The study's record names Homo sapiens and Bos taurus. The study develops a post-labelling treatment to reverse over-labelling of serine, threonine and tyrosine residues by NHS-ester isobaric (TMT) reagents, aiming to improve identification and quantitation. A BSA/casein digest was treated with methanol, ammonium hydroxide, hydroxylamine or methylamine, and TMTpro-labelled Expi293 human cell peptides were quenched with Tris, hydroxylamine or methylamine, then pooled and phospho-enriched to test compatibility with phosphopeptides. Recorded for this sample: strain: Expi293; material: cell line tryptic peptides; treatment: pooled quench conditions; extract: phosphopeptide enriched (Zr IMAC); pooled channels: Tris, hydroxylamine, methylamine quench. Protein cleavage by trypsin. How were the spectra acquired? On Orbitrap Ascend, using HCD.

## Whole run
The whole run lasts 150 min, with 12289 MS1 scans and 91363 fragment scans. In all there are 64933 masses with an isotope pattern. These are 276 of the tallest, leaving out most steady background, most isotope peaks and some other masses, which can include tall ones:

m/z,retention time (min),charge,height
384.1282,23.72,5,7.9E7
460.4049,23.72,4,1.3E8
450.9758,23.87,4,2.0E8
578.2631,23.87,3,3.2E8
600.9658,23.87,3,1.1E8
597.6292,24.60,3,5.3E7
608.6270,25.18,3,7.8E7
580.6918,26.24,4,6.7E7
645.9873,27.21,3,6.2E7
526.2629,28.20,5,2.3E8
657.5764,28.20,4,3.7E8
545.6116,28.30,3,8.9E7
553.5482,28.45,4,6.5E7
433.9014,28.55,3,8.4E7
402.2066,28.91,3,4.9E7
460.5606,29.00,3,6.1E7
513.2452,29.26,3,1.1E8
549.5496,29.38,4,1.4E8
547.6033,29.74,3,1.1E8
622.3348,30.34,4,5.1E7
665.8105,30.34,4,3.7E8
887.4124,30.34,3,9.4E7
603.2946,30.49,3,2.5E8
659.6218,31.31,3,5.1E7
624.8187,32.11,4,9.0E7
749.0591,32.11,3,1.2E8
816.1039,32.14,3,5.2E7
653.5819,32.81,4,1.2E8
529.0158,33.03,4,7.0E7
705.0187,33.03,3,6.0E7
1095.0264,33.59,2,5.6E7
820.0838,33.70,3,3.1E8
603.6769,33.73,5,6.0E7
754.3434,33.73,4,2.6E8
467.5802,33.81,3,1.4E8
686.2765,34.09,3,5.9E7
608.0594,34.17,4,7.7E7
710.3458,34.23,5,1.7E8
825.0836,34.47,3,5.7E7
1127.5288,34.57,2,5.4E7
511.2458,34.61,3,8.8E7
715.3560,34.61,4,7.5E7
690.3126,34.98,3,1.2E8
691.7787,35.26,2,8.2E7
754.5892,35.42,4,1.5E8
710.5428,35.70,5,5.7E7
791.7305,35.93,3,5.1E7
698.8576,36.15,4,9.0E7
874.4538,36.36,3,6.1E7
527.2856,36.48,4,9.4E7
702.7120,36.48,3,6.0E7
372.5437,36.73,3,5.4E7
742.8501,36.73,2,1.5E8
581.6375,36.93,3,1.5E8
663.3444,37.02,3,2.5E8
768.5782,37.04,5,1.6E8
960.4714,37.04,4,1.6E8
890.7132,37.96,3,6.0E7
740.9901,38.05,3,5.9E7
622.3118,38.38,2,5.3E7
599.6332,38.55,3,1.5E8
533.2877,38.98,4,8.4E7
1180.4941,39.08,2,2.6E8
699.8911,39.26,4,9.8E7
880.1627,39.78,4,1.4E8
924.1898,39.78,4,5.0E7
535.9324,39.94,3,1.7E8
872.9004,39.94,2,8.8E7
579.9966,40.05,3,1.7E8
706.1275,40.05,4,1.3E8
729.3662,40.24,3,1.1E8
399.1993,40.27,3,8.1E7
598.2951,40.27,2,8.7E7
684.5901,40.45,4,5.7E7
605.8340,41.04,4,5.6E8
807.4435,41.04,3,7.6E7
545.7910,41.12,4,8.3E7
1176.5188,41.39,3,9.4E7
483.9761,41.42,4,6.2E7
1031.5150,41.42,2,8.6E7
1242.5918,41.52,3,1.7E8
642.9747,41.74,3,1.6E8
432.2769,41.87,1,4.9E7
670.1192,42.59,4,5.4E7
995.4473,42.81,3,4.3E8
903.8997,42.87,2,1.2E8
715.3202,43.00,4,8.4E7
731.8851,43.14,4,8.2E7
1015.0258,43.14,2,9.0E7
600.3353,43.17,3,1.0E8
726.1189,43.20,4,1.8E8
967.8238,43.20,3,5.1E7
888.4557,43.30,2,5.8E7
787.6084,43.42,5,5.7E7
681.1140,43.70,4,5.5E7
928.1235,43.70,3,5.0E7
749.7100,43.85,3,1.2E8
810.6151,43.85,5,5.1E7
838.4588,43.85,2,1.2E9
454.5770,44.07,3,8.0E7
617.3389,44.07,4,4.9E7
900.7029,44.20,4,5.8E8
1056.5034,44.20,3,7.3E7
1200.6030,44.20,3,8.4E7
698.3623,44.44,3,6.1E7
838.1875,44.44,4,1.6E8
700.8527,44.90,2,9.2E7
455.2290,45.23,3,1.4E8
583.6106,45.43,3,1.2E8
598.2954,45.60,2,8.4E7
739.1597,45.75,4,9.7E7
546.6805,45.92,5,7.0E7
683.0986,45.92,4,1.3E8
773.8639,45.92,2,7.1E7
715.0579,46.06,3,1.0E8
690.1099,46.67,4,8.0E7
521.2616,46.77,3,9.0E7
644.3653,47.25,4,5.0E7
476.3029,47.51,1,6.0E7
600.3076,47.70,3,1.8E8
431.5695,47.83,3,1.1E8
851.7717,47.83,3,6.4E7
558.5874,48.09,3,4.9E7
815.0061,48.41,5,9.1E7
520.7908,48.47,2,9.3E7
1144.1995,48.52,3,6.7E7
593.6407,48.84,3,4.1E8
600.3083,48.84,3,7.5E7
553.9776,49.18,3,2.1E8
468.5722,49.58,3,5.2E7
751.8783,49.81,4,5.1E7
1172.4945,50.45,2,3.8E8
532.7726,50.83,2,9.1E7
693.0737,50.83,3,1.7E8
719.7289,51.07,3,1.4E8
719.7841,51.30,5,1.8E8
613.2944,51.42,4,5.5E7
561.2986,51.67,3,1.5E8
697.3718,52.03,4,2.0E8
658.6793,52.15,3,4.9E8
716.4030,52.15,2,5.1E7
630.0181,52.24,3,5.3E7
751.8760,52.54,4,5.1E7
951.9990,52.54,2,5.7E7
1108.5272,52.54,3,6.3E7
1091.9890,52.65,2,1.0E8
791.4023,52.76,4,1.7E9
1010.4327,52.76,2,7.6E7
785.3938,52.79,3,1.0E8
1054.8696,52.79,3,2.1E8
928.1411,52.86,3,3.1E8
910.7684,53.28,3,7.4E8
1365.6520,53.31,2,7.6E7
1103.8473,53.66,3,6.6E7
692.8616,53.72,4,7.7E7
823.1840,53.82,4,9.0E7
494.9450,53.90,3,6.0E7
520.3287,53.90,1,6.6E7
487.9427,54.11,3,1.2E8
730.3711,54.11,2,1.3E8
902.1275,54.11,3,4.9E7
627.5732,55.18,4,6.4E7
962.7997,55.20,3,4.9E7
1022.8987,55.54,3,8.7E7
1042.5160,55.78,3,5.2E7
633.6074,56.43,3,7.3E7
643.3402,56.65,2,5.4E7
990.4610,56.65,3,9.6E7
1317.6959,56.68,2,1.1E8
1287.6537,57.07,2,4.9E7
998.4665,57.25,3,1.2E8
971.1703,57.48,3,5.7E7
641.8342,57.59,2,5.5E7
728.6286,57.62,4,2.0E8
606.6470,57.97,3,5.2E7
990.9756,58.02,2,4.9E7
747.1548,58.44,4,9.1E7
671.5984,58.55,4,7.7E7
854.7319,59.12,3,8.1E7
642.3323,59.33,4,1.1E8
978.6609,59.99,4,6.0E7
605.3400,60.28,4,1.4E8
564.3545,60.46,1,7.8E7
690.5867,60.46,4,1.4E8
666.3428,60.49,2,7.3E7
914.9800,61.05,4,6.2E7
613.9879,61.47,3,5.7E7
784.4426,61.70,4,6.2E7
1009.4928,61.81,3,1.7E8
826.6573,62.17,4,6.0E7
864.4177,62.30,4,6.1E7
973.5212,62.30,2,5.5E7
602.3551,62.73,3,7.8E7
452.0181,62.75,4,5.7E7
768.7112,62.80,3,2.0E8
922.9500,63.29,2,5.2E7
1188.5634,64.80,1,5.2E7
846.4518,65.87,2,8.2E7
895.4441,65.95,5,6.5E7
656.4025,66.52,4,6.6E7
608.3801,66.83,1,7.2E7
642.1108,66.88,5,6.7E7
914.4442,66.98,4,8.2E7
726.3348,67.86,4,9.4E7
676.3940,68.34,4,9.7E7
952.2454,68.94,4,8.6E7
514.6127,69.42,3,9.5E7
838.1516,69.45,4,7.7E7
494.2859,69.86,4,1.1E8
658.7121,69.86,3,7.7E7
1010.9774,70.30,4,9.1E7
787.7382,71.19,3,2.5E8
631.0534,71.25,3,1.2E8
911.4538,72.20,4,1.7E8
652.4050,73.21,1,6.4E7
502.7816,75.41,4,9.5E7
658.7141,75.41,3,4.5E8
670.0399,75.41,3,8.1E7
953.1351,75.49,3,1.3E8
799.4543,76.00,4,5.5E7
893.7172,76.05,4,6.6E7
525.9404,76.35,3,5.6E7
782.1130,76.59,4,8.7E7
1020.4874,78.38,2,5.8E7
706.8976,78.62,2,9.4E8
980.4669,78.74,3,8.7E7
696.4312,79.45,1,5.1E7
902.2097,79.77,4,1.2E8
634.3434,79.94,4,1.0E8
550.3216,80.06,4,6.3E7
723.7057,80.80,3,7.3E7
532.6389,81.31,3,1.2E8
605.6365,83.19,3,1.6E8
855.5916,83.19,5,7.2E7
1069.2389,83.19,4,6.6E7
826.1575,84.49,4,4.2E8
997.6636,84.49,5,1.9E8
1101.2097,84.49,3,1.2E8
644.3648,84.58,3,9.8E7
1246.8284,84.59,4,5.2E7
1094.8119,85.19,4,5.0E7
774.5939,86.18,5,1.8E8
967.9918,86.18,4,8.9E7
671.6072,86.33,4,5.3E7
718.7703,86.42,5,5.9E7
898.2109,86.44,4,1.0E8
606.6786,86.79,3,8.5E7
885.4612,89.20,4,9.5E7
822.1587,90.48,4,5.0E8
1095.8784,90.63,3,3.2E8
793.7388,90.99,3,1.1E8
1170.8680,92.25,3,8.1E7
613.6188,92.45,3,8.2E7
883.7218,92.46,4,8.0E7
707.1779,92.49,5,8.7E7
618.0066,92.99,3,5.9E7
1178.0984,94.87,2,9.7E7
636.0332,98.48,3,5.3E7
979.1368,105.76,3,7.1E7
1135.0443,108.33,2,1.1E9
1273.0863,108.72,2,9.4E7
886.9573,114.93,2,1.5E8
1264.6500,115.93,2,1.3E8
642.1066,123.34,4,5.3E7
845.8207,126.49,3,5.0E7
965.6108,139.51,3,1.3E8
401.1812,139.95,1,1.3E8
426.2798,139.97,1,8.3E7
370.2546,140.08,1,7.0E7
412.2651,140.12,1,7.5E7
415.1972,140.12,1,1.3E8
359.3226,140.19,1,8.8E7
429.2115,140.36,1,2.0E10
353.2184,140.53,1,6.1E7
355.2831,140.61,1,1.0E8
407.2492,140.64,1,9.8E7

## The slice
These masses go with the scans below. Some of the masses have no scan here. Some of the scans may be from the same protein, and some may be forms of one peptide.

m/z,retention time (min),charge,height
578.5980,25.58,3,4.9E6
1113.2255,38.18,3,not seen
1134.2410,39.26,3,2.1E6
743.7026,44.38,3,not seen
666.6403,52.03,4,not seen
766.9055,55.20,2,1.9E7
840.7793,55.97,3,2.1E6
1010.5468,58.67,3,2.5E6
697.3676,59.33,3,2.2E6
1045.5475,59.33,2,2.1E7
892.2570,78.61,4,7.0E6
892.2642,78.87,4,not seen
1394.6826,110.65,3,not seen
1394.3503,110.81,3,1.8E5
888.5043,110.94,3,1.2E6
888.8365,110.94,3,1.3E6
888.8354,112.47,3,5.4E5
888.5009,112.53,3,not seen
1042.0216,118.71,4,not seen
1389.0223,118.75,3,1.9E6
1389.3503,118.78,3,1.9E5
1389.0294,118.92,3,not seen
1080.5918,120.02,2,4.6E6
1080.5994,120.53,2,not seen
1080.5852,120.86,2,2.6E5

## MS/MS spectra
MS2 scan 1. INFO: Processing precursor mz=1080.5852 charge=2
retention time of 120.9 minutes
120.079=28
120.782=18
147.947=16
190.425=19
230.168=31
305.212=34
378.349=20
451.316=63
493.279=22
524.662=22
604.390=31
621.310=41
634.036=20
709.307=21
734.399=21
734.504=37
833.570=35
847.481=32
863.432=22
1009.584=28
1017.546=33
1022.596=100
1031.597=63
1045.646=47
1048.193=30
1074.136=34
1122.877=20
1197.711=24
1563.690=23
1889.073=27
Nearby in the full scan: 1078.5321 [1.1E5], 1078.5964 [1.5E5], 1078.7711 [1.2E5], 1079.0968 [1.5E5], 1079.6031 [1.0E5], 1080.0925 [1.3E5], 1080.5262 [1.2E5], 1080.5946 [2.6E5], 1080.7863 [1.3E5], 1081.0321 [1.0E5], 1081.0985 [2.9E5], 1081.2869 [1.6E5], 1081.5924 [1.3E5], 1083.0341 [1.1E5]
Matched peaks:
305.212 tag ion
451.316 y1
621.310 b3
734.399 b4
734.504 y4
833.570 y5
847.481 b5
1017.546 b7-98
1031.597 precursor-98^2+
1045.646 y7
Ranking:
  [TMTpro]-NSDLLTS[Phospho]PDVGLLK[TMTpro] - highly likely
  [TMTpro]-NSDLLT[Phospho]SPDVGLLK[TMTpro] - less likely
The doubt is over which residue is modified.
Source protein: Transcription factor Jun (JUN, P05412)

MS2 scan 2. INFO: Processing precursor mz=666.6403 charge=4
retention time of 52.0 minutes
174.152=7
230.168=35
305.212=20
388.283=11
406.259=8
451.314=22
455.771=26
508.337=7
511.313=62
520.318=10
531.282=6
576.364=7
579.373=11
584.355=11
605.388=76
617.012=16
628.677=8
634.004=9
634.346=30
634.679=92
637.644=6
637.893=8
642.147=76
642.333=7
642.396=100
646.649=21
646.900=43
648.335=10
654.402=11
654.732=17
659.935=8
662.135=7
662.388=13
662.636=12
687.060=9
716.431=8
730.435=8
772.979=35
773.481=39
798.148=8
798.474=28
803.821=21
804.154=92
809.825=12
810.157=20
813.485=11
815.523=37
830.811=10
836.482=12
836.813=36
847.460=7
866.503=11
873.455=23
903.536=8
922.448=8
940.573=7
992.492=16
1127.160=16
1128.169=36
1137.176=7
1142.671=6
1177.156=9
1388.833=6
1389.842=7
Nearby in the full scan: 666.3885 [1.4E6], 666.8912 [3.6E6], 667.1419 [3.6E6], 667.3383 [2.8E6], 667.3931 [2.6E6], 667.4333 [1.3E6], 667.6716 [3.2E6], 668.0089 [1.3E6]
Matched peaks:
305.212 tag ion
406.259 b1
451.314 y1
508.337 y2
511.313 b4-98^2+
605.388 y3
617.012 b8^3+
642.147 precursor-98^4+
642.396 precursor-98^4+ 13C
659.935 y7^2+
662.135 precursor-18^4+
662.388 precursor-17^4+
662.636 precursor-17^4+ 13C
687.060 b10^3+
730.435 internal PEAK[TMTpro]
772.979 y9^2+
773.481 y9^2+ 13C
815.523 y5
940.573 internal PEAK[TMTpro]PL
Ranking:
  [TMTpro]-TNK[TMTpro]S[Phospho]PEAK[TMTpro]PLPGK[TMTpro] - almost certain
Source protein: 28S rRNA (cytosine(4447)-C(5))-methyltransferase (NOP2, P46087)

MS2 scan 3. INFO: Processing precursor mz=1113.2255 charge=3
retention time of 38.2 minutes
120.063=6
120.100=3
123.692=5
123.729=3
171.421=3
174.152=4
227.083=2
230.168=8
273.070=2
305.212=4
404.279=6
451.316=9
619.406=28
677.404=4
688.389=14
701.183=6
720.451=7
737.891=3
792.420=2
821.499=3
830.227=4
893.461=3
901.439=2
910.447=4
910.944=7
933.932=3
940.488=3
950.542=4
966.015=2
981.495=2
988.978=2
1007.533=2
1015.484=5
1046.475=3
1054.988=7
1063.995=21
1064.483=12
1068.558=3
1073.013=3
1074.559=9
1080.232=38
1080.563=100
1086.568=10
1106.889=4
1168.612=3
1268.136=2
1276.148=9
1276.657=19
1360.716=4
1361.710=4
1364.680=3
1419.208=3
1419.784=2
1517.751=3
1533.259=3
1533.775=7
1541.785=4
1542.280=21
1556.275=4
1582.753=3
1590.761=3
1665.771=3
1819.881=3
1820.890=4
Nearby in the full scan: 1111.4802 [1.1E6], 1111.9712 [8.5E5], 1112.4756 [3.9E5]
Matched peaks:
305.212 tag ion
404.279 b1
451.316 y1
677.404 y3
688.389 b4-98
737.891 y10^2+
901.439 y13-18^2+
910.447 y13^2+
910.944 y13^2+ 13C
988.978 b12^2+
1073.013 b14^2+
1074.559 y6-17
1080.232 precursor-98^3+
1080.563 precursor-98^3+ 13C
1106.889 precursor-18^3+
1276.148 y17^2+
1276.657 y17^2+ 13C
1360.716 y9
1361.710 y9 13C
1419.784 b8-98
1819.881 y13
1820.890 y13 13C
Ranking:
  [TMTpro]-VSQS[Phospho]PSK[TMTpro]DSEENPATEERPEK[TMTpro] via the M+1 peak - more likely than not
  [TMTpro]-VS[Phospho]QSPSK[TMTpro]DSEENPATEERPEK[TMTpro] via the M+1 peak - less likely
The doubt is over which residue is modified.
Source protein: Syntaxin-18 (STX18, Q9P2W9)

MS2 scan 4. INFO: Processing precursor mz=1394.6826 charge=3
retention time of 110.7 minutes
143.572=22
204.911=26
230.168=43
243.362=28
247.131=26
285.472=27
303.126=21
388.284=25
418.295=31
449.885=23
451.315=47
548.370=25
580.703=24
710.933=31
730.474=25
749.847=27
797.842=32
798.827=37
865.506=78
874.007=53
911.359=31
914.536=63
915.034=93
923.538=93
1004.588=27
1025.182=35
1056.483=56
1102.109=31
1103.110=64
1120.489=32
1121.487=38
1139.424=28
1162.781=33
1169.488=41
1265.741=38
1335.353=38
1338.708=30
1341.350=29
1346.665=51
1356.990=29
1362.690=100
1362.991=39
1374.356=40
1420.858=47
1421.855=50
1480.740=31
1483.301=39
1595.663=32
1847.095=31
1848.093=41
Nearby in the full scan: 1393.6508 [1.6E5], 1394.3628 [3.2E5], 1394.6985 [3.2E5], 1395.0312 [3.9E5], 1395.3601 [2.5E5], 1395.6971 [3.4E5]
Matched peaks:
418.295 b1
710.933 b7^2+
730.474 b4
797.842 y13^2+
865.506 b10-17^2+
874.007 b10^2+
914.536 b11-18^2+
915.034 b11-17^2+
923.538 b11^2+
1056.483 y9-64
1102.109 b14^2+
1120.489 y9
1121.487 y9 13C
1162.781 b5
1420.858 b7
1421.855 b7 13C
Ranking:
  [TMTpro]-LQALK[TMTpro]EEPQTVPEMPGETPPLS[Phospho]PIDM[Oxidation]ESQER via the M+1 peak - more likely than not
  [TMTpro]-LQALK[TMTpro]EEPQTVPEMPGET[Phospho]PPLSPIDM[Oxidation]ESQER via the M+1 peak - less likely
The doubt is over which residue is modified.
Source protein: Transcription factor Jun (JUN, P05412)

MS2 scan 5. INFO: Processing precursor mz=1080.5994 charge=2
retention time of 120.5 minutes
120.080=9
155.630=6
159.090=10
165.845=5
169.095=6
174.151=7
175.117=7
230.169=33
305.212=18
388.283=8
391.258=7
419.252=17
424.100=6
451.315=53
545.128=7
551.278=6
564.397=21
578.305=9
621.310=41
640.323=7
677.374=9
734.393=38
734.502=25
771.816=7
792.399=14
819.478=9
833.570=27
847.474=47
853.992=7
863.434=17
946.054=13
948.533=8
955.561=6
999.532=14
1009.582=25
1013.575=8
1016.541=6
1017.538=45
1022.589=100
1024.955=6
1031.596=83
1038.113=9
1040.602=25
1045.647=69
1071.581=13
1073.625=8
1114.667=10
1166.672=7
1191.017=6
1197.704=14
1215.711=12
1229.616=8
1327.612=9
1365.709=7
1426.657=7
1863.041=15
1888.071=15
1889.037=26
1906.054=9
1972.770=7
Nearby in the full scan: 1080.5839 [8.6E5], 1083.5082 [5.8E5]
Same precursor as scan 1 and at about the same time. Recurring here: that scan's b3, b4, b5, y1, y4, y5 and y7.
Matched peaks:
305.212 tag ion
391.258 a1
419.252 b1
451.315 y1
564.397 y2
621.310 b3
734.393 b4
734.502 y4
819.478 a5
833.570 y5
847.474 b5
1017.538 b7-98
1031.596 precursor-98^2+
1045.647 y7
1071.581 precursor-18^2+
1114.667 y8-98
1215.711 y9-98
1229.616 b9-98
1426.657 b10
Ranking:
  [TMTpro]-NSDLLTS[Phospho]PDVGLLK[TMTpro] - highly likely
Source protein: Transcription factor Jun (JUN, P05412)

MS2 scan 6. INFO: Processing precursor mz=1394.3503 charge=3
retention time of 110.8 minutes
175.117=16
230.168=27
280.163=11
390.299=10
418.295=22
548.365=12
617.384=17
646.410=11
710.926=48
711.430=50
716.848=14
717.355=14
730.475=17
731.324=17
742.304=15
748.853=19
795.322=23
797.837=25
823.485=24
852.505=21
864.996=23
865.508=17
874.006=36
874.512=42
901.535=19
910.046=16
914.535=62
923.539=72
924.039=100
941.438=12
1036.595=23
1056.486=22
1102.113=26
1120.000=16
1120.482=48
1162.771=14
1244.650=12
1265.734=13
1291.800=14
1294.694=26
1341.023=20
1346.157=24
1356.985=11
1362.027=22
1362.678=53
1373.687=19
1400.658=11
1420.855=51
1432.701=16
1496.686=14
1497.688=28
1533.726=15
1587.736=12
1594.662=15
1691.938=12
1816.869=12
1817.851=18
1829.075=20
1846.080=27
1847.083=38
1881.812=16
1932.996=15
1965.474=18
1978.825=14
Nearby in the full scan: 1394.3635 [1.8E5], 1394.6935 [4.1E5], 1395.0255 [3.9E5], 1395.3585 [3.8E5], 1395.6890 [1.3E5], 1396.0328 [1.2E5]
Matched peaks:
175.117 y1
390.299 a1
418.295 b1
617.384 b3
646.410 b6^2+
710.926 b7^2+
711.430 b7^2+ 13C
730.475 b4
731.324 y6-64
748.853 y13-98^2+
795.322 y6
797.837 y13^2+
823.485 b9^2+
864.996 b10-18^2+
874.006 b10^2+
874.512 b10^2+ 13C
914.535 b11-18^2+
923.539 b11^2+
924.039 b11^2+ 13C
1036.595 b13^2+
1056.486 y9-64
1102.113 b14^2+
1120.482 y9
1162.771 b5
1291.800 b6
1420.855 b7
1496.686 y13-98
1594.662 y13
1846.080 b11
1847.083 b11 13C
1978.825 y17
Ranking:
  [TMTpro]-LQALK[TMTpro]EEPQTVPEMPGETPPLS[Phospho]PIDM[Oxidation]ESQER - almost certain
Source protein: Transcription factor Jun (JUN, P05412)

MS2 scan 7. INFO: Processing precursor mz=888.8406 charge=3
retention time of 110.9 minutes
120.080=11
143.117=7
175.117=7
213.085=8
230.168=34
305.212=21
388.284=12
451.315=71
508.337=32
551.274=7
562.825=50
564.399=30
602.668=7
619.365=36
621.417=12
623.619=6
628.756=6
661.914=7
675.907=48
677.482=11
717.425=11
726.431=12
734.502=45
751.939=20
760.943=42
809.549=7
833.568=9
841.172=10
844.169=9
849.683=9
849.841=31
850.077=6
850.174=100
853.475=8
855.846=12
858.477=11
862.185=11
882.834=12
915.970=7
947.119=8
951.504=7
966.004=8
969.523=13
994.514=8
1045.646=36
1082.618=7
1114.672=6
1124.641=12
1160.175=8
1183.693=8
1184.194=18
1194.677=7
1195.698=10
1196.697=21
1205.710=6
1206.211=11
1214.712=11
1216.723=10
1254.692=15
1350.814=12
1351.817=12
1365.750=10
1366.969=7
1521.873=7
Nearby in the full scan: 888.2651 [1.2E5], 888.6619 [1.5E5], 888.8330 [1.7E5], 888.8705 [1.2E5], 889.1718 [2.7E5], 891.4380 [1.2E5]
Matched peaks:
213.085 internal PD
305.212 tag ion
451.315 y1
562.825 b5^2+
564.399 y2
619.365 b6^2+
675.907 b7^2+
677.482 y3
717.425 b8-18^2+
726.431 b8^2+
734.502 y4
760.943 b9-98^2+
833.568 y5
855.846 precursor-98^3+
882.834 precursor-17^3+
915.970 b11^2+
1045.646 y7
1114.672 y8-98
1124.641 b5
1350.814 b7
1351.817 b7 13C
Ranking:
  [TMTpro]-AK[TMTpro]NSDLLTS[Phospho]PDVGLLK[TMTpro] via the M+1 peak - almost certain
Source protein: Transcription factor Jun (JUN, P05412)

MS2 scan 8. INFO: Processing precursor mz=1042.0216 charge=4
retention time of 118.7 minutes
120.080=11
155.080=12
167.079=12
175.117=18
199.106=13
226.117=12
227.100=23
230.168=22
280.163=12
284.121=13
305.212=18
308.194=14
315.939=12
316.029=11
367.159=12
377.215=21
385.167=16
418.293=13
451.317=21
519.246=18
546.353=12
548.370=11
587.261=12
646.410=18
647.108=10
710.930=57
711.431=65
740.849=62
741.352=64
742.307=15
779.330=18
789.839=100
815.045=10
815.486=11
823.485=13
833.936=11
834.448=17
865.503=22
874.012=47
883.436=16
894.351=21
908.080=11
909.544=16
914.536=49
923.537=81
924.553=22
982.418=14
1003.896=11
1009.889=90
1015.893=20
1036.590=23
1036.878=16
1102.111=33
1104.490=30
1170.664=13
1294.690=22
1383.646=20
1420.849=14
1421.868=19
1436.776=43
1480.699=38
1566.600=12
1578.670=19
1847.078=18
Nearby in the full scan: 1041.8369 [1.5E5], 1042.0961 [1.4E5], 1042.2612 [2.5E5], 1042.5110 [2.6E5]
Against scan 6, the neutral mass is about 15.97 Da lighter. Shared peaks include that scan's b7, b7^2+, b9^2+, b10^2+, b11^2+, b13^2+, b14^2+ and y1. Shifted by that mass, divided by the ion's charge: that scan's y9 to 1104.490, y13 to 1578.670, y13^2+ to 789.839.
Matched peaks:
155.080 internal PG
175.117 y1
199.106 internal TP
226.117 internal PQ
227.100 internal EP
284.121 internal PGE
305.212 tag ion
308.194 internal PPL
385.167 internal PGET
418.293 b1
519.246 y4
546.353 b2
587.261 y10-98^2+
646.410 b6^2+
710.930 b7^2+
711.431 b7^2+ 13C
740.849 y13-98^2+
741.352 y13-98^2+ 13C
779.330 y6
789.839 y13^2+
823.485 b9^2+
865.503 b10-17^2+
874.012 b10^2+
894.351 y7
914.536 b11-18^2+
923.537 b11^2+
1036.590 b13^2+
1102.111 b14^2+
1104.490 y9
1383.646 y12-98
1420.849 b7
1480.699 y13-98
1578.670 y13
Ranking:
  [TMTpro]-LQALK[TMTpro]EEPQTVPEMPGETPPLS[Phospho]PIDMESQER - almost certain
Source protein: Transcription factor Jun (JUN, P05412)

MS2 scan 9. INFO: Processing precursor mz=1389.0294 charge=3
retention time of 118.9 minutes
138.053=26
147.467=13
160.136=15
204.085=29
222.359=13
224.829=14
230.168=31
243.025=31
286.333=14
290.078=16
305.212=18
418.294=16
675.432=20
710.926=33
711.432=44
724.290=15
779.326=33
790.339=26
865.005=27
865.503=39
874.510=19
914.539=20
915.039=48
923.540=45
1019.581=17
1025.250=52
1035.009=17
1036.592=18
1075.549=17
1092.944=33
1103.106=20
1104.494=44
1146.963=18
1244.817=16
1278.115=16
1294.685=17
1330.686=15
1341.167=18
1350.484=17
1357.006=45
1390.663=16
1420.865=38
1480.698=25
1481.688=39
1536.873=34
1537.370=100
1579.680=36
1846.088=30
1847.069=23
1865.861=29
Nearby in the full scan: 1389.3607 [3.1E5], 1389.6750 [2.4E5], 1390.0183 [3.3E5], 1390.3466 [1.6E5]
The same neutral mass as scan 8, at another charge and at about the same time. The peaks in common include that scan's b1, b7, b7^2+, b11^2+, b13^2+, y6 and y9.
Matched peaks:
305.212 tag ion
418.294 b1
675.432 internal LK[TMTpro]E
710.926 b7^2+
711.432 b7^2+ 13C
779.326 y6
865.005 b10-18^2+
865.503 b10-17^2+
914.539 b11-18^2+
915.039 b11-17^2+
923.540 b11^2+
1036.592 b13^2+
1104.494 y9
1420.865 b7
1480.698 y13-98
1846.088 b11
1865.861 y30-17^2+
Ranking:
  [TMTpro]-LQALK[TMTpro]EEPQTVPEMPGETPPLS[Phospho]PIDMESQER - about even
Source protein: Transcription factor Jun (JUN, P05412), if the peptide is right

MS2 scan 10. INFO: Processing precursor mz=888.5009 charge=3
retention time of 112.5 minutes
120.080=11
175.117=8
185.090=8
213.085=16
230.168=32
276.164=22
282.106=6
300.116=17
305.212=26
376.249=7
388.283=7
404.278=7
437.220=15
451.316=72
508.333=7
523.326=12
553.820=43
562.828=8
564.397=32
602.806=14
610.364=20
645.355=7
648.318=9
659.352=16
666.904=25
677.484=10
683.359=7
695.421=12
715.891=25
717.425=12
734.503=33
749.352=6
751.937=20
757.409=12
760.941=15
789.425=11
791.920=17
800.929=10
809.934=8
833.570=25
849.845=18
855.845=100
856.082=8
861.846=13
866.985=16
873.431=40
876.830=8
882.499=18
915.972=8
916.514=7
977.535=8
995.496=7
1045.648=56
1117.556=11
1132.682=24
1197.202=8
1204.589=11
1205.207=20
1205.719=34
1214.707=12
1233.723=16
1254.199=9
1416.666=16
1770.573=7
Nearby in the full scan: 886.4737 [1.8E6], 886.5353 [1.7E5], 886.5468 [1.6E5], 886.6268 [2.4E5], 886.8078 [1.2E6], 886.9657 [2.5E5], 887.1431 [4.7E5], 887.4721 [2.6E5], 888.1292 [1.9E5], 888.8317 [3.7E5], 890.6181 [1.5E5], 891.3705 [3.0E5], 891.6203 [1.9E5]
Compared with scan 5, the neutral mass is about 503.30 Da heavier. Recurring here: scan 5's y1, y2, y4, y5 and y7.
Matched peaks:
185.090 internal SP
213.085 internal PD
282.106 internal SPD-18
300.116 internal SPD
305.212 tag ion
376.249 b1
451.316 y1
523.326 y7^2+
553.820 b5-98^2+
564.397 y2
602.806 b5^2+
610.364 b6-98^2+
659.352 b6^2+
666.904 b7-98^2+
677.484 y3
715.891 b7^2+
717.425 b8-98^2+
734.503 y4
757.409 b8-18^2+
760.941 b9-98^2+
800.929 b9-18^2+
809.934 b9^2+
833.570 y5
855.845 precursor-98^3+
866.985 b11-98^2+
882.499 precursor-18^3+
915.972 b11^2+
916.514 b12-98^2+
1045.648 y7
1132.682 y8
1233.723 y9
Ranking:
  [TMTpro]-AK[TMTpro]NS[Phospho]DLLTSPDVGLLK[TMTpro] - almost certain
Source protein: Transcription factor Jun (JUN, P05412)

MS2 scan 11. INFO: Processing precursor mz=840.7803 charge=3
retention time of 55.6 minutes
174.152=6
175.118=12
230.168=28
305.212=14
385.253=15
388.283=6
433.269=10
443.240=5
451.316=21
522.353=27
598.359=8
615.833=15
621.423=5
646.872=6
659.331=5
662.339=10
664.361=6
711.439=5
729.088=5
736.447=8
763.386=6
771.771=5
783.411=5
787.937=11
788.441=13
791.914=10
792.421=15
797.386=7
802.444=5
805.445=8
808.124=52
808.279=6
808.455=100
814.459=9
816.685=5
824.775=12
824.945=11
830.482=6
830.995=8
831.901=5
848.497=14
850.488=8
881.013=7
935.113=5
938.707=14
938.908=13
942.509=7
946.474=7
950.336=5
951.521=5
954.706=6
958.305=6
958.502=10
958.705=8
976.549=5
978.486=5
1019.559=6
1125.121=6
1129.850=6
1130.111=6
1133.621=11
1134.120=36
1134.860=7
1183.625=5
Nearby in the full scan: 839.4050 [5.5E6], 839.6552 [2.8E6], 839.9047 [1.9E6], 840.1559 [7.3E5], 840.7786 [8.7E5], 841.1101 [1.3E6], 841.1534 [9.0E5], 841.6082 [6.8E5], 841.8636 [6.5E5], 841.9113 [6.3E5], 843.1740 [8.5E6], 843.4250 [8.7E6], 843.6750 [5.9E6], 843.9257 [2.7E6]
Matched peaks:
175.118 y1
305.212 tag ion
385.253 y3
433.269 b1
646.872 b6^2+
662.339 b3
763.386 b4
787.937 b9^2+
788.441 b9^2+ 13C
808.124 precursor-98^3+
808.455 precursor-98^3+ 13C
848.497 y8-98
881.013 y14-98^2+
946.474 y8
976.549 y9-98
1019.559 b14-98^2+
Ranking:
  [TMTpro]-QNDTPK[TMTpro]GPQPPTVS[Phospho]PIR - highly likely
  [TMTpro]-QNDTPK[TMTpro]GPQPPT[Phospho]VSPIR - less likely
The doubt is over which residue is modified.
Source protein: 28S rRNA (cytosine(4447)-C(5))-methyltransferase (NOP2, P46087)

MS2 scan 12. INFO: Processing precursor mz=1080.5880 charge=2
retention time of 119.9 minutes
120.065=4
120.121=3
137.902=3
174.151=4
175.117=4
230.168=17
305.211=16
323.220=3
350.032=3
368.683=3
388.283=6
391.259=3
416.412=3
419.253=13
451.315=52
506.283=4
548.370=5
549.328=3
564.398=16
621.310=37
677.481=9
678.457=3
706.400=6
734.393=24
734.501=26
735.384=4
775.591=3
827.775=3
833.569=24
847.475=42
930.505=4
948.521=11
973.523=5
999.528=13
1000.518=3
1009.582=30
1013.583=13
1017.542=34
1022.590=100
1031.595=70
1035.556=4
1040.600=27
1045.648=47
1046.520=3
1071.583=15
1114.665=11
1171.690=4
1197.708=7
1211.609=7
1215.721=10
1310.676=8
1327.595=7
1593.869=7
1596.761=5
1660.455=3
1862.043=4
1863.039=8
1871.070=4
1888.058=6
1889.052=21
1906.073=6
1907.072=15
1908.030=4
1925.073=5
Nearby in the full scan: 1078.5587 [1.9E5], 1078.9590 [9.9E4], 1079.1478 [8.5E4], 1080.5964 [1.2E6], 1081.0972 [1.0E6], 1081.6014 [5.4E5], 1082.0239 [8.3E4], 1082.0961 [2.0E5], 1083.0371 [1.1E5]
Same precursor as scan 1. The peaks in common include scan 1's b3, b4, b5, y1, y4, y5 and y7.
Matched peaks:
305.211 tag ion
391.259 a1
419.253 b1
451.315 y1
506.283 b2
564.398 y2
621.310 b3
677.481 y3
706.400 a4
734.393 b4
734.501 y4
833.569 y5
847.475 b5
930.505 b6-18
948.521 b6
1017.542 b7-98
1031.595 precursor-98^2+
1045.648 y7
1071.583 precursor-18^2+
1114.665 y8-98
1215.721 y9-98
1327.595 b9
1596.761 b12
Ranking:
  [TMTpro]-NSDLLTS[Phospho]PDVGLLK[TMTpro] - almost certain
Source protein: Transcription factor Jun (JUN, P05412)

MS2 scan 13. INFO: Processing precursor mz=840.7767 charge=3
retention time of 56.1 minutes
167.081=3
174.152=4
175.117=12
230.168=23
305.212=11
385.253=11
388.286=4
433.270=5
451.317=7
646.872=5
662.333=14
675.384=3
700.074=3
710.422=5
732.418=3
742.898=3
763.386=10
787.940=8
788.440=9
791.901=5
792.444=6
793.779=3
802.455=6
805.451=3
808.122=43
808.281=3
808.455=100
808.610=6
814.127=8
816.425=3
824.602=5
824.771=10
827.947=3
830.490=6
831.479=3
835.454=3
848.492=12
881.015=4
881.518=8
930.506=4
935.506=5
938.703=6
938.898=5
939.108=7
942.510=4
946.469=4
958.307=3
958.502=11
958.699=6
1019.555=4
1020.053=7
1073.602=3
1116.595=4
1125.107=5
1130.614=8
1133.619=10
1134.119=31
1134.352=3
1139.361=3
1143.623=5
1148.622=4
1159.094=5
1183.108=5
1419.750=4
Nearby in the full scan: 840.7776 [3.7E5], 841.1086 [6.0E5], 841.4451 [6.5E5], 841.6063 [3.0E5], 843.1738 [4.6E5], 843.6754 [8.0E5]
Same precursor as scan 11. The peaks in common include that scan's b1, b3, b4, b6^2+, b9^2+, y1, y3 and y8.
Matched peaks:
175.117 y1
305.212 tag ion
385.253 y3
433.270 b1
646.872 b6^2+
662.333 b3
675.384 b7^2+
763.386 b4
787.940 b9^2+
788.440 b9^2+ 13C
808.122 precursor-98^3+
808.455 precursor-98^3+ 13C
827.947 b10-17^2+
830.490 y13-98^2+
848.492 y8-98
881.015 y14-98^2+
881.518 y14-98^2+ 13C
935.506 b12^2+
946.469 y8
1019.555 b14-98^2+
1020.053 b14-98^2+ 13C
1073.602 y10-98
1130.614 y11-98
Ranking:
  [TMTpro]-QNDTPK[TMTpro]GPQPPTVS[Phospho]PIR - highly likely
  [TMTpro]-QNDTPK[TMTpro]GPQPPT[Phospho]VSPIR - less likely
The doubt is over which residue is modified.
Source protein: 28S rRNA (cytosine(4447)-C(5))-methyltransferase (NOP2, P46087)

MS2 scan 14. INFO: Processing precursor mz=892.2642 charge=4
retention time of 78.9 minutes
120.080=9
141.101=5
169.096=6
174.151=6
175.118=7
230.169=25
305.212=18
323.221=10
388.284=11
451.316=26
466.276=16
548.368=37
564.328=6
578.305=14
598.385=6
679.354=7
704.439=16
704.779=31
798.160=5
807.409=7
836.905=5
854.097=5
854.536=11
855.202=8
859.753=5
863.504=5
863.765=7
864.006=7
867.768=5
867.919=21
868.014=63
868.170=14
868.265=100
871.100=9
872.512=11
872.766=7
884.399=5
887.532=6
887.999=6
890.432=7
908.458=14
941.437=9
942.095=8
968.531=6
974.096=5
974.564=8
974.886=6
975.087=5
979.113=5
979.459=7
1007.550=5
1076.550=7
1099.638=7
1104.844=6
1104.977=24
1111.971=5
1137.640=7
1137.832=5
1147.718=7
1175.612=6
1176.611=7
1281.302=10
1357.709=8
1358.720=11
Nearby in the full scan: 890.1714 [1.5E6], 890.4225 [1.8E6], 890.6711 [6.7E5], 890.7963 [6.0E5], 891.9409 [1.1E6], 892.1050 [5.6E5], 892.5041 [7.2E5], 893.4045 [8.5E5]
Matched peaks:
305.212 tag ion
451.316 y1
548.368 y2
578.305 b3
679.354 b4
704.439 y11^3+
704.779 y11^3+ 13C
807.409 b5
867.768 precursor-98^4+
887.999 precursor-17^4+
908.458 b6
1076.550 b8
1175.612 b9
1176.611 b9 13C
1357.709 b11-98
1358.720 b11-98 13C
Ranking:
  [TMTpro]-GTDTQTPAVLS[Phospho]PSK[TMTpro]TQATLK[TMTpro]PK[TMTpro] - more likely than not
  [TMTpro]-GTDTQTPAVLSPS[Phospho]K[TMTpro]TQATLK[TMTpro]PK[TMTpro] - less likely
The doubt is over which residue is modified.
Source protein: 28S rRNA (cytosine(4447)-C(5))-methyltransferase (NOP2, P46087), if the peptide is right

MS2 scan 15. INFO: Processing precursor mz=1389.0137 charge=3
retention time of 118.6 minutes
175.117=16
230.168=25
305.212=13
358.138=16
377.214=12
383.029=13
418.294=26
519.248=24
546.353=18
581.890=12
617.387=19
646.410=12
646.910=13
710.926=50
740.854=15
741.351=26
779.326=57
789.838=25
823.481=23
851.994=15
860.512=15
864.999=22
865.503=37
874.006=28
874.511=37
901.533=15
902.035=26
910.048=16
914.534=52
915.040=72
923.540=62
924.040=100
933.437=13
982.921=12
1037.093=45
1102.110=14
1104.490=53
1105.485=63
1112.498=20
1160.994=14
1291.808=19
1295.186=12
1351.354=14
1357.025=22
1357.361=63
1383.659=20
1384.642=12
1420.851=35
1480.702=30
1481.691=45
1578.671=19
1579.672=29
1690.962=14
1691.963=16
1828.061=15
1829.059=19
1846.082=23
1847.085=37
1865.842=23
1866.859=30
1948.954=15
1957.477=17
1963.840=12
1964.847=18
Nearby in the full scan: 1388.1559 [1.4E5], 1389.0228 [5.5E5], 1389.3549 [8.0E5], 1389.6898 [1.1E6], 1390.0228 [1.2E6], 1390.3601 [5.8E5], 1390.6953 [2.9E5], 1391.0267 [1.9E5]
The same neutral mass as scan 8, at another charge and at about the same time. The peaks in common include scan 8's b11^2+, b14^2+, y1, y4, y6, y9, y13 and y13^2+.
Matched peaks:
175.117 y1
305.212 tag ion
358.138 internal PEM
418.294 b1
519.248 y4
546.353 b2
581.890 b5^2+
617.387 b3
646.410 b6^2+
646.910 b6^2+ 13C
710.926 b7^2+
740.854 y13-98^2+
741.351 y13-98^2+ 13C
779.326 y6
789.838 y13^2+
823.481 b9^2+
864.999 b10-18^2+
865.503 b10-18^2+ 13C
874.006 b10^2+
874.511 b10^2+ 13C
914.534 b11-18^2+
915.040 b11-18^2+ 13C
923.540 b11^2+
924.040 b11^2+ 13C
1102.110 b14^2+
1104.490 y9
1105.485 y9 13C
1291.808 b6
1420.851 b7
1480.702 y13-98
1578.671 y13
1579.672 y13 13C
1828.061 b11-18
1829.059 b11-17
1846.082 b11
1847.085 b11 13C
Ranking:
  [TMTpro]-LQALK[TMTpro]EEPQTVPEMPGETPPLS[Phospho]PIDMESQER - almost certain
Source protein: Transcription factor Jun (JUN, P05412)

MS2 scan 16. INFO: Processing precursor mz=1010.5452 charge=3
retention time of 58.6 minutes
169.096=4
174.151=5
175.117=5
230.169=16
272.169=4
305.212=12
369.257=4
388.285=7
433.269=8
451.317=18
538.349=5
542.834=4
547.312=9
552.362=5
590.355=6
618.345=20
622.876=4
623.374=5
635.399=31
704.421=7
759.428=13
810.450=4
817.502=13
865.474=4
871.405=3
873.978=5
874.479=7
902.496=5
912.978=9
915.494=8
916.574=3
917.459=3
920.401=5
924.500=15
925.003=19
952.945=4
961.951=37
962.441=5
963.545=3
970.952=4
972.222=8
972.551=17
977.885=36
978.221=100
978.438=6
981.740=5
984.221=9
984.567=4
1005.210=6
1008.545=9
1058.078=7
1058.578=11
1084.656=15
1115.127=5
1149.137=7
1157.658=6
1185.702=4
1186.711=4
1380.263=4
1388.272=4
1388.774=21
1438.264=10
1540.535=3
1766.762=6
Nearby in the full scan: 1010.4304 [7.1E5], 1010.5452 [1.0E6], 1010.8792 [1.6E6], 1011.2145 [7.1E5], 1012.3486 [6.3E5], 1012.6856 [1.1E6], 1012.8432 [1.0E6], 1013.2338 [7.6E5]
Matched peaks:
305.212 tag ion
433.269 b1
451.317 y1
538.349 y2
542.834 y8-98^2+
547.312 b2
590.355 a3
618.345 b3
622.876 b6^2+
623.374 b6^2+ 13C
635.399 y3
704.421 y4-98
759.428 b9^2+
817.502 y5-98
873.978 b11^2+
874.479 b11^2+ 13C
916.574 y6-98
924.500 b12^2+
925.003 b12^2+ 13C
977.885 precursor-98^3+
978.221 precursor-98^3+ 13C
1008.545 b14^2+
1058.078 b15^2+
1058.578 b15^2+ 13C
1084.656 y8-98
1149.137 b17-98^2+
1157.658 y17-98^2+
1185.702 y9-98
1186.711 y9-98 13C
Ranking:
  [TMTpro]-QNAPPK[TMTpro]GTDTQTPAVLS[Phospho]PSK[TMTpro] - almost certain
Source protein: 28S rRNA (cytosine(4447)-C(5))-methyltransferase (NOP2, P46087)

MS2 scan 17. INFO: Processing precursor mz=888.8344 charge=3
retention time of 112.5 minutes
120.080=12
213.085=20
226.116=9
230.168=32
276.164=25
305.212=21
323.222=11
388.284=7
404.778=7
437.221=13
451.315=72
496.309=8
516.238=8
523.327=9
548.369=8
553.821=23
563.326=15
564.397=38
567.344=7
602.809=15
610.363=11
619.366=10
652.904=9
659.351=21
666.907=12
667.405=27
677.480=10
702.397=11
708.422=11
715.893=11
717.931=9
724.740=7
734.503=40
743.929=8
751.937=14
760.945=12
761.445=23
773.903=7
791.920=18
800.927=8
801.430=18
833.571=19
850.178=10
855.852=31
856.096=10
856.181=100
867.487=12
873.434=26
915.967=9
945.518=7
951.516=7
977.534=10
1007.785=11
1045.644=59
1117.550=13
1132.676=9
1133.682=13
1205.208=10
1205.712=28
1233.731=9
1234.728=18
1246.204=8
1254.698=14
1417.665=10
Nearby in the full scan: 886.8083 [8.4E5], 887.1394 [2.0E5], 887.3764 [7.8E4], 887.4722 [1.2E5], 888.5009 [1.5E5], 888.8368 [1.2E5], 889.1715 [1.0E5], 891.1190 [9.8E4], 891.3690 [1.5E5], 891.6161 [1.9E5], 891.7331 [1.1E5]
Matched peaks:
213.085 internal PD
305.212 tag ion
404.778 b2^2+
451.315 y1
496.309 b4-98^2+
523.327 y7^2+
553.821 b5-98^2+
564.397 y2
602.809 b5^2+
610.363 b6-98^2+
659.351 b6^2+
666.907 b7-98^2+
667.405 b7-98^2+ 13C
677.480 y3
715.893 b7^2+
734.503 y4
760.945 b9-98^2+
761.445 b9-98^2+ 13C
800.927 b9-18^2+
801.430 b9-18^2+ 13C
833.571 y5
855.852 precursor-98^3+
856.181 precursor-98^3+ 13C
915.967 b11^2+
1045.644 y7
1132.676 y8
1133.682 y8 13C
1233.731 y9
1234.728 y9 13C
Ranking:
  [TMTpro]-AK[TMTpro]NS[Phospho]DLLTSPDVGLLK[TMTpro] via the M+1 peak - almost certain
Source protein: Transcription factor Jun (JUN, P05412)

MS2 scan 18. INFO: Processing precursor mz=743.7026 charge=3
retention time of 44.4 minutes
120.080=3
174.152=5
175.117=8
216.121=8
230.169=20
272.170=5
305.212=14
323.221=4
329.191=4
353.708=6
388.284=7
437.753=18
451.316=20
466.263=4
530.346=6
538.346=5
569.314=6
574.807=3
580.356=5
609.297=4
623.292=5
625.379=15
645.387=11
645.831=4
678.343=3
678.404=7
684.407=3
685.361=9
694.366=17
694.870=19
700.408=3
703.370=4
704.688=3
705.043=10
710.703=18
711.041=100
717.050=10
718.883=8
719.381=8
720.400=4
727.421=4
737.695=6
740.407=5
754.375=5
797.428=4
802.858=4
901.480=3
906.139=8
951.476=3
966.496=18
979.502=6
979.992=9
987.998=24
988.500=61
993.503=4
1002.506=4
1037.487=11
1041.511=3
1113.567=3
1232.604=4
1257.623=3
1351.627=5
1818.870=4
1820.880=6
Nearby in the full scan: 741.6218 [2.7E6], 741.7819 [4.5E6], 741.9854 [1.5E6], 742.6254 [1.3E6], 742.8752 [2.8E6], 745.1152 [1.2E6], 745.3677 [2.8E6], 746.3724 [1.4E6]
Matched peaks:
120.080 Imm-F
305.212 tag ion
353.708 b4^2+
437.753 b6-98^2+
451.316 y1
466.263 b7-98^2+
538.346 y2
623.292 b9-18^2+
625.379 y3
711.041 precursor-98^3+
737.695 precursor-18^3+
740.407 y4
802.858 b12^2+
966.496 y6
1113.567 y7
1257.623 y9
Ranking:
  [TMTpro]-ASSRVS[Phospho]GSFPEDSSK[TMTpro] - highly likely
Source protein: Syntaxin-7 (STX7, O15400)

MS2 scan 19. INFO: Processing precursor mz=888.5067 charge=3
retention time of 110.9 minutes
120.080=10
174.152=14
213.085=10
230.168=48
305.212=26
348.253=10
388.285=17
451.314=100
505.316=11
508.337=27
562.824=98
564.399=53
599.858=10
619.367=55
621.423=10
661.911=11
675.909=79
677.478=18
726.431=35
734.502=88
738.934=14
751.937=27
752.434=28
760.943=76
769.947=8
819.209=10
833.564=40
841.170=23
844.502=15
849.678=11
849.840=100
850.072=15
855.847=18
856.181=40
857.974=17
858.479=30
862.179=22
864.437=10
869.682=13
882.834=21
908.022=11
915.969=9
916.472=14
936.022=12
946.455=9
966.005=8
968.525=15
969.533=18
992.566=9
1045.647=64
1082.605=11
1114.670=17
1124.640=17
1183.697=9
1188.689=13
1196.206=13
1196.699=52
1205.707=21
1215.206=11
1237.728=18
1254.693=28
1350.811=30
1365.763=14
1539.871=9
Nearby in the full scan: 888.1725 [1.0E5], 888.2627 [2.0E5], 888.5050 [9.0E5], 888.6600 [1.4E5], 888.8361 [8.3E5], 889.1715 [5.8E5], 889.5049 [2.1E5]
Same precursor as scan 10, but 2 min earlier. A modification may sit on another residue here, which would move the fragments between the two sites. Shared peaks include scan 10's b11^2+, y1, y2, y3, y4, y5 and y7.
Matched peaks:
213.085 internal PD
305.212 tag ion
348.253 a1
451.314 y1
505.316 b4^2+
562.824 b5^2+
564.399 y2
619.367 b6^2+
675.909 b7^2+
677.478 y3
726.431 b8^2+
734.502 y4
760.943 b9-98^2+
833.564 y5
855.847 precursor-98^3+
856.181 precursor-98^3+ 13C
882.834 precursor-17^3+
915.969 b11^2+
916.472 b11^2+ 13C
1045.647 y7
1114.670 y8-98
1124.640 b5
1237.728 b6
1350.811 b7
1539.871 y11
Ranking:
  [TMTpro]-AK[TMTpro]NSDLLTS[Phospho]PDVGLLK[TMTpro] - almost certain
Source protein: Transcription factor Jun (JUN, P05412)

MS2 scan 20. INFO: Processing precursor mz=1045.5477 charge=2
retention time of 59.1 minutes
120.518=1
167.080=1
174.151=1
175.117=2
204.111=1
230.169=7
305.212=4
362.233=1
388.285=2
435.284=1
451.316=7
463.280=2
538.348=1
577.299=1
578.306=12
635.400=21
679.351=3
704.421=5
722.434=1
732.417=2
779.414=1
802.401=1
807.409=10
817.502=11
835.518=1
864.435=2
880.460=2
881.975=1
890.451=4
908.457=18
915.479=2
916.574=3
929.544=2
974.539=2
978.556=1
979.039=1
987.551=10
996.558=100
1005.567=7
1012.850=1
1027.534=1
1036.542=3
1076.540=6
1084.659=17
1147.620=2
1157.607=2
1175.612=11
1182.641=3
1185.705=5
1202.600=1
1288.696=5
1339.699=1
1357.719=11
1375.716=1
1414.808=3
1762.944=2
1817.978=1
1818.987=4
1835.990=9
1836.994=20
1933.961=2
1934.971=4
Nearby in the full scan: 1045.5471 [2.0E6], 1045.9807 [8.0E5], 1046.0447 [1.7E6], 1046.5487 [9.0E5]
Compared with scan 16, the neutral mass is about 939.53 Da lighter. Recurring here: that scan's y1, y2 and y3.
Matched peaks:
305.212 tag ion
362.233 b1
435.284 a2
451.316 y1
463.280 b2
538.348 y2
578.306 b3
635.400 y3
679.351 b4
704.421 y4-98
779.414 a5
802.401 y4
807.409 b5
817.502 y5-98
880.460 a6
890.451 b6-18
908.457 b6
915.479 y5
916.574 y6-98
996.558 precursor-98^2+
1036.542 precursor-18^2+
1076.540 b8
1084.659 y8-98
1147.620 a9
1157.607 b9-18
1175.612 b9
1182.641 y8
1185.705 y9-98
1288.696 b10
1357.719 b11-98
1414.808 y11-98
Ranking:
  [TMTpro]-GTDTQTPAVLS[Phospho]PSK[TMTpro] - almost certain
Source protein: 28S rRNA (cytosine(4447)-C(5))-methyltransferase (NOP2, P46087)

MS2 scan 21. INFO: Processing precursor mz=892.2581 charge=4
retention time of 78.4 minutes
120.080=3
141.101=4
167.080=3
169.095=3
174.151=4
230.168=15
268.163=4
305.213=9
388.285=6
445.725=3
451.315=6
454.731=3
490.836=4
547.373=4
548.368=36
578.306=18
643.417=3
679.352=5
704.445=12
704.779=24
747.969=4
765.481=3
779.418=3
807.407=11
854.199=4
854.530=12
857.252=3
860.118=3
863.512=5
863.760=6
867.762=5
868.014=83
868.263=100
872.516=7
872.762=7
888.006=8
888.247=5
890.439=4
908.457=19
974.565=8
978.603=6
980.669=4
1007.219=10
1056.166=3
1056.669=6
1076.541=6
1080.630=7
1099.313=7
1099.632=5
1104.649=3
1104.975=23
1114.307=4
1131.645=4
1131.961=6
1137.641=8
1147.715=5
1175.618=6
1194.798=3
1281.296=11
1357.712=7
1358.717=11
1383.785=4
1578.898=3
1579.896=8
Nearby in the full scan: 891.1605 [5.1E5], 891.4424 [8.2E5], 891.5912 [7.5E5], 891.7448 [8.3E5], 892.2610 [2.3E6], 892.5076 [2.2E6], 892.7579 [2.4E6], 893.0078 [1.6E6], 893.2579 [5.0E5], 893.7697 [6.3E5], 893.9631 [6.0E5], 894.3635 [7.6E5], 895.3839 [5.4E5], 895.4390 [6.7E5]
Compared with scan 20, this peptide measures about 1475.92 Da heavier. Shared peaks include scan 20's b3, b4, b5, b6, b8, b9 and y1.
Matched peaks:
268.163 internal PAV
305.213 tag ion
451.315 y1
490.836 y3^2+
547.373 y4^2+
548.368 y2
578.306 b3
679.352 b4
704.445 y11^3+
704.779 y11^3+ 13C
747.969 y8^2+
779.418 a5
807.407 b5
867.762 precursor-98^4+
888.006 precursor-17^4+
890.439 b6-18
908.457 b6
980.669 y3
1056.166 y11^2+
1056.669 y11^2+ 13C
1076.541 b8
1137.641 b17-98^2+
1175.618 b9
1194.798 y5
1357.712 b11-98
1358.717 b11-98 13C
Ranking:
  [TMTpro]-GTDTQTPAVLS[Phospho]PSK[TMTpro]TQATLK[TMTpro]PK[TMTpro] - highly likely
Source protein: 28S rRNA (cytosine(4447)-C(5))-methyltransferase (NOP2, P46087)

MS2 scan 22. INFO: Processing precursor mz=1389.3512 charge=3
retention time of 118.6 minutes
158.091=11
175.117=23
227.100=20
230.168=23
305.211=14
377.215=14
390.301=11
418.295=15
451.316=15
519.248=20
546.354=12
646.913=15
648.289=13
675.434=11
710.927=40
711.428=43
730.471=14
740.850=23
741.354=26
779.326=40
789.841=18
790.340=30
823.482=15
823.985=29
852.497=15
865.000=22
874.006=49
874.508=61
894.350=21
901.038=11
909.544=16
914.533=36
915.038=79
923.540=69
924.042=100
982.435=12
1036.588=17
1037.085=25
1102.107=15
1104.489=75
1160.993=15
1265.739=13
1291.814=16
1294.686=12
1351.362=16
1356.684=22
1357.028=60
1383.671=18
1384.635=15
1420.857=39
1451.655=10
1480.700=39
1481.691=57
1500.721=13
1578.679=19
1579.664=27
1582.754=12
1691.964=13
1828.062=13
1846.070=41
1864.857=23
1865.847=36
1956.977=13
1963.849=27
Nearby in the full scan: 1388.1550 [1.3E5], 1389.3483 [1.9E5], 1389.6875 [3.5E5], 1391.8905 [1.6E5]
Matched peaks:
158.091 y1-17
175.117 y1
227.100 internal EP
305.211 tag ion
390.301 a1
418.295 b1
519.248 y4
546.354 b2
648.289 y5
675.434 internal LK[TMTpro]E
710.927 b7^2+
711.428 b7^2+ 13C
730.471 b4
740.850 y13-98^2+
741.354 y13-98^2+ 13C
779.326 y6
789.841 y13^2+
790.340 y13^2+ 13C
823.482 b9^2+
823.985 b9^2+ 13C
865.000 b10-18^2+
874.006 b10^2+
874.508 b10^2+ 13C
894.350 y7
914.533 b11-18^2+
915.038 b11-17^2+
923.540 b11^2+
924.042 b11^2+ 13C
1036.588 b13^2+
1037.085 b13^2+ 13C
1102.107 b14^2+
1104.489 y9
1291.814 b6
1420.857 b7
1480.700 y13-98
1481.691 y13-98 13C
1578.679 y13
1828.062 b11-18
1846.070 b11
1864.857 y17-98
1865.847 y30-17^2+
Ranking:
  [TMTpro]-LQALK[TMTpro]EEPQTVPEMPGETPPLS[Phospho]PIDMESQER via the M+1 peak - almost certain
Source protein: Transcription factor Jun (JUN, P05412)

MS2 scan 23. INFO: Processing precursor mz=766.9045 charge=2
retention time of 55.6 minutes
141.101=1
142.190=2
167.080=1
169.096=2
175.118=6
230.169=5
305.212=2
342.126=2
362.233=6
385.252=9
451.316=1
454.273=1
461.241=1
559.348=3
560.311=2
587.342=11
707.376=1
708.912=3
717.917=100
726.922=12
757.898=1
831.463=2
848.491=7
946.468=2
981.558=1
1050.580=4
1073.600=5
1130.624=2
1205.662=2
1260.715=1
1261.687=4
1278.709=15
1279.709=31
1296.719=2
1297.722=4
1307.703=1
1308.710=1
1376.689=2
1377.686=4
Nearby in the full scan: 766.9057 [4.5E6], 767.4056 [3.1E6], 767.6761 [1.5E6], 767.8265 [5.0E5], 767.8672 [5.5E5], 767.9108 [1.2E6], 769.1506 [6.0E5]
Against scan 13, the neutral mass is about 987.51 Da lighter. The peaks in common include scan 13's y1, y3 and y8.
Matched peaks:
175.118 y1
305.212 tag ion
362.233 b1
385.252 y3
454.273 y4-98
559.348 a3
587.342 b3
717.917 precursor-98^2+
757.898 precursor-18^2+
848.491 y8-98
946.468 y8
981.558 b7
1050.580 b8-98
1073.600 y10-98
1260.715 b10-98
Ranking:
  [TMTpro]-GPQPPTVS[Phospho]PIR - almost certain
Source protein: 28S rRNA (cytosine(4447)-C(5))-methyltransferase (NOP2, P46087)

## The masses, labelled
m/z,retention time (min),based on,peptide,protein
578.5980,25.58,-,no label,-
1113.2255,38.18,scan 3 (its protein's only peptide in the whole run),[TMTpro]-VSQS[Phospho]PSK[TMTpro]DSEENPATEERPEK[TMTpro] via the M+1 peak (site uncertain),STX18 (rests on one peptide)
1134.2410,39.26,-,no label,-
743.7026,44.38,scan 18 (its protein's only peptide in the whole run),[TMTpro]-ASSRVS[Phospho]GSFPEDSSK[TMTpro],STX7 (rests on one peptide)
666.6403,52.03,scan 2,[TMTpro]-TNK[TMTpro]S[Phospho]PEAK[TMTpro]PLPGK[TMTpro],NOP2
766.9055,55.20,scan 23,[TMTpro]-GPQPPTVS[Phospho]PIR,NOP2
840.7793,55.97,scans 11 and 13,[TMTpro]-QNDTPK[TMTpro]GPQPPTVS[Phospho]PIR (site uncertain),NOP2
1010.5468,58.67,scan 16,[TMTpro]-QNAPPK[TMTpro]GTDTQTPAVLS[Phospho]PSK[TMTpro],NOP2
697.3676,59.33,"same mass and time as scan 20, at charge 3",[TMTpro]-GTDTQTPAVLS[Phospho]PSK[TMTpro],NOP2
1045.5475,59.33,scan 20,[TMTpro]-GTDTQTPAVLS[Phospho]PSK[TMTpro],NOP2
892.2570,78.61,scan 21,[TMTpro]-GTDTQTPAVLS[Phospho]PSK[TMTpro]TQATLK[TMTpro]PK[TMTpro],NOP2
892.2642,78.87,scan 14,[TMTpro]-GTDTQTPAVLS[Phospho]PSK[TMTpro]TQATLK[TMTpro]PK[TMTpro] (uncertain),"NOP2, if the peptide is right"
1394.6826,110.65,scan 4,[TMTpro]-LQALK[TMTpro]EEPQTVPEMPGETPPLS[Phospho]PIDM[Oxidation]ESQER via the M+1 peak (site uncertain),JUN
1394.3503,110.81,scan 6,[TMTpro]-LQALK[TMTpro]EEPQTVPEMPGETPPLS[Phospho]PIDM[Oxidation]ESQER,JUN
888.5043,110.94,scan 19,[TMTpro]-AK[TMTpro]NSDLLTS[Phospho]PDVGLLK[TMTpro],JUN
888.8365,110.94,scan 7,[TMTpro]-AK[TMTpro]NSDLLTS[Phospho]PDVGLLK[TMTpro] via the M+1 peak,JUN
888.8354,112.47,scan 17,[TMTpro]-AK[TMTpro]NS[Phospho]DLLTSPDVGLLK[TMTpro] via the M+1 peak,JUN
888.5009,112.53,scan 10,[TMTpro]-AK[TMTpro]NS[Phospho]DLLTSPDVGLLK[TMTpro],JUN
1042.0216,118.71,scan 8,[TMTpro]-LQALK[TMTpro]EEPQTVPEMPGETPPLS[Phospho]PIDMESQER,JUN
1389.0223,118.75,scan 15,[TMTpro]-LQALK[TMTpro]EEPQTVPEMPGETPPLS[Phospho]PIDMESQER,JUN
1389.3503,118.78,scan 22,[TMTpro]-LQALK[TMTpro]EEPQTVPEMPGETPPLS[Phospho]PIDMESQER via the M+1 peak,JUN
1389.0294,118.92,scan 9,[TMTpro]-LQALK[TMTpro]EEPQTVPEMPGETPPLS[Phospho]PIDMESQER (uncertain),"JUN, if the peptide is right"
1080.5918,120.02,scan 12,[TMTpro]-NSDLLTS[Phospho]PDVGLLK[TMTpro],JUN
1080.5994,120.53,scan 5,[TMTpro]-NSDLLTS[Phospho]PDVGLLK[TMTpro],JUN
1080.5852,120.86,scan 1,[TMTpro]-NSDLLTS[Phospho]PDVGLLK[TMTpro] (site uncertain),JUN

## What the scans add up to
- Scans 1, 4, 5, 6, 7, 8, 10, 12, 15, 17, 19 and 22: 3 peptides of Transcription factor Jun (JUN, P05412). These scans cover residues 55-70 and 222-252 of its 331 residues. Scan 9 may belong here too.
- Scans 2, 11, 13, 16, 20, 21 and 23: 6 peptides of 28S rRNA (cytosine(4447)-C(5))-methyltransferase (NOP2, P46087). These scans cover residues 64-76, 716-743 and 773-789 of its 812 residues. Scan 14 may belong here too.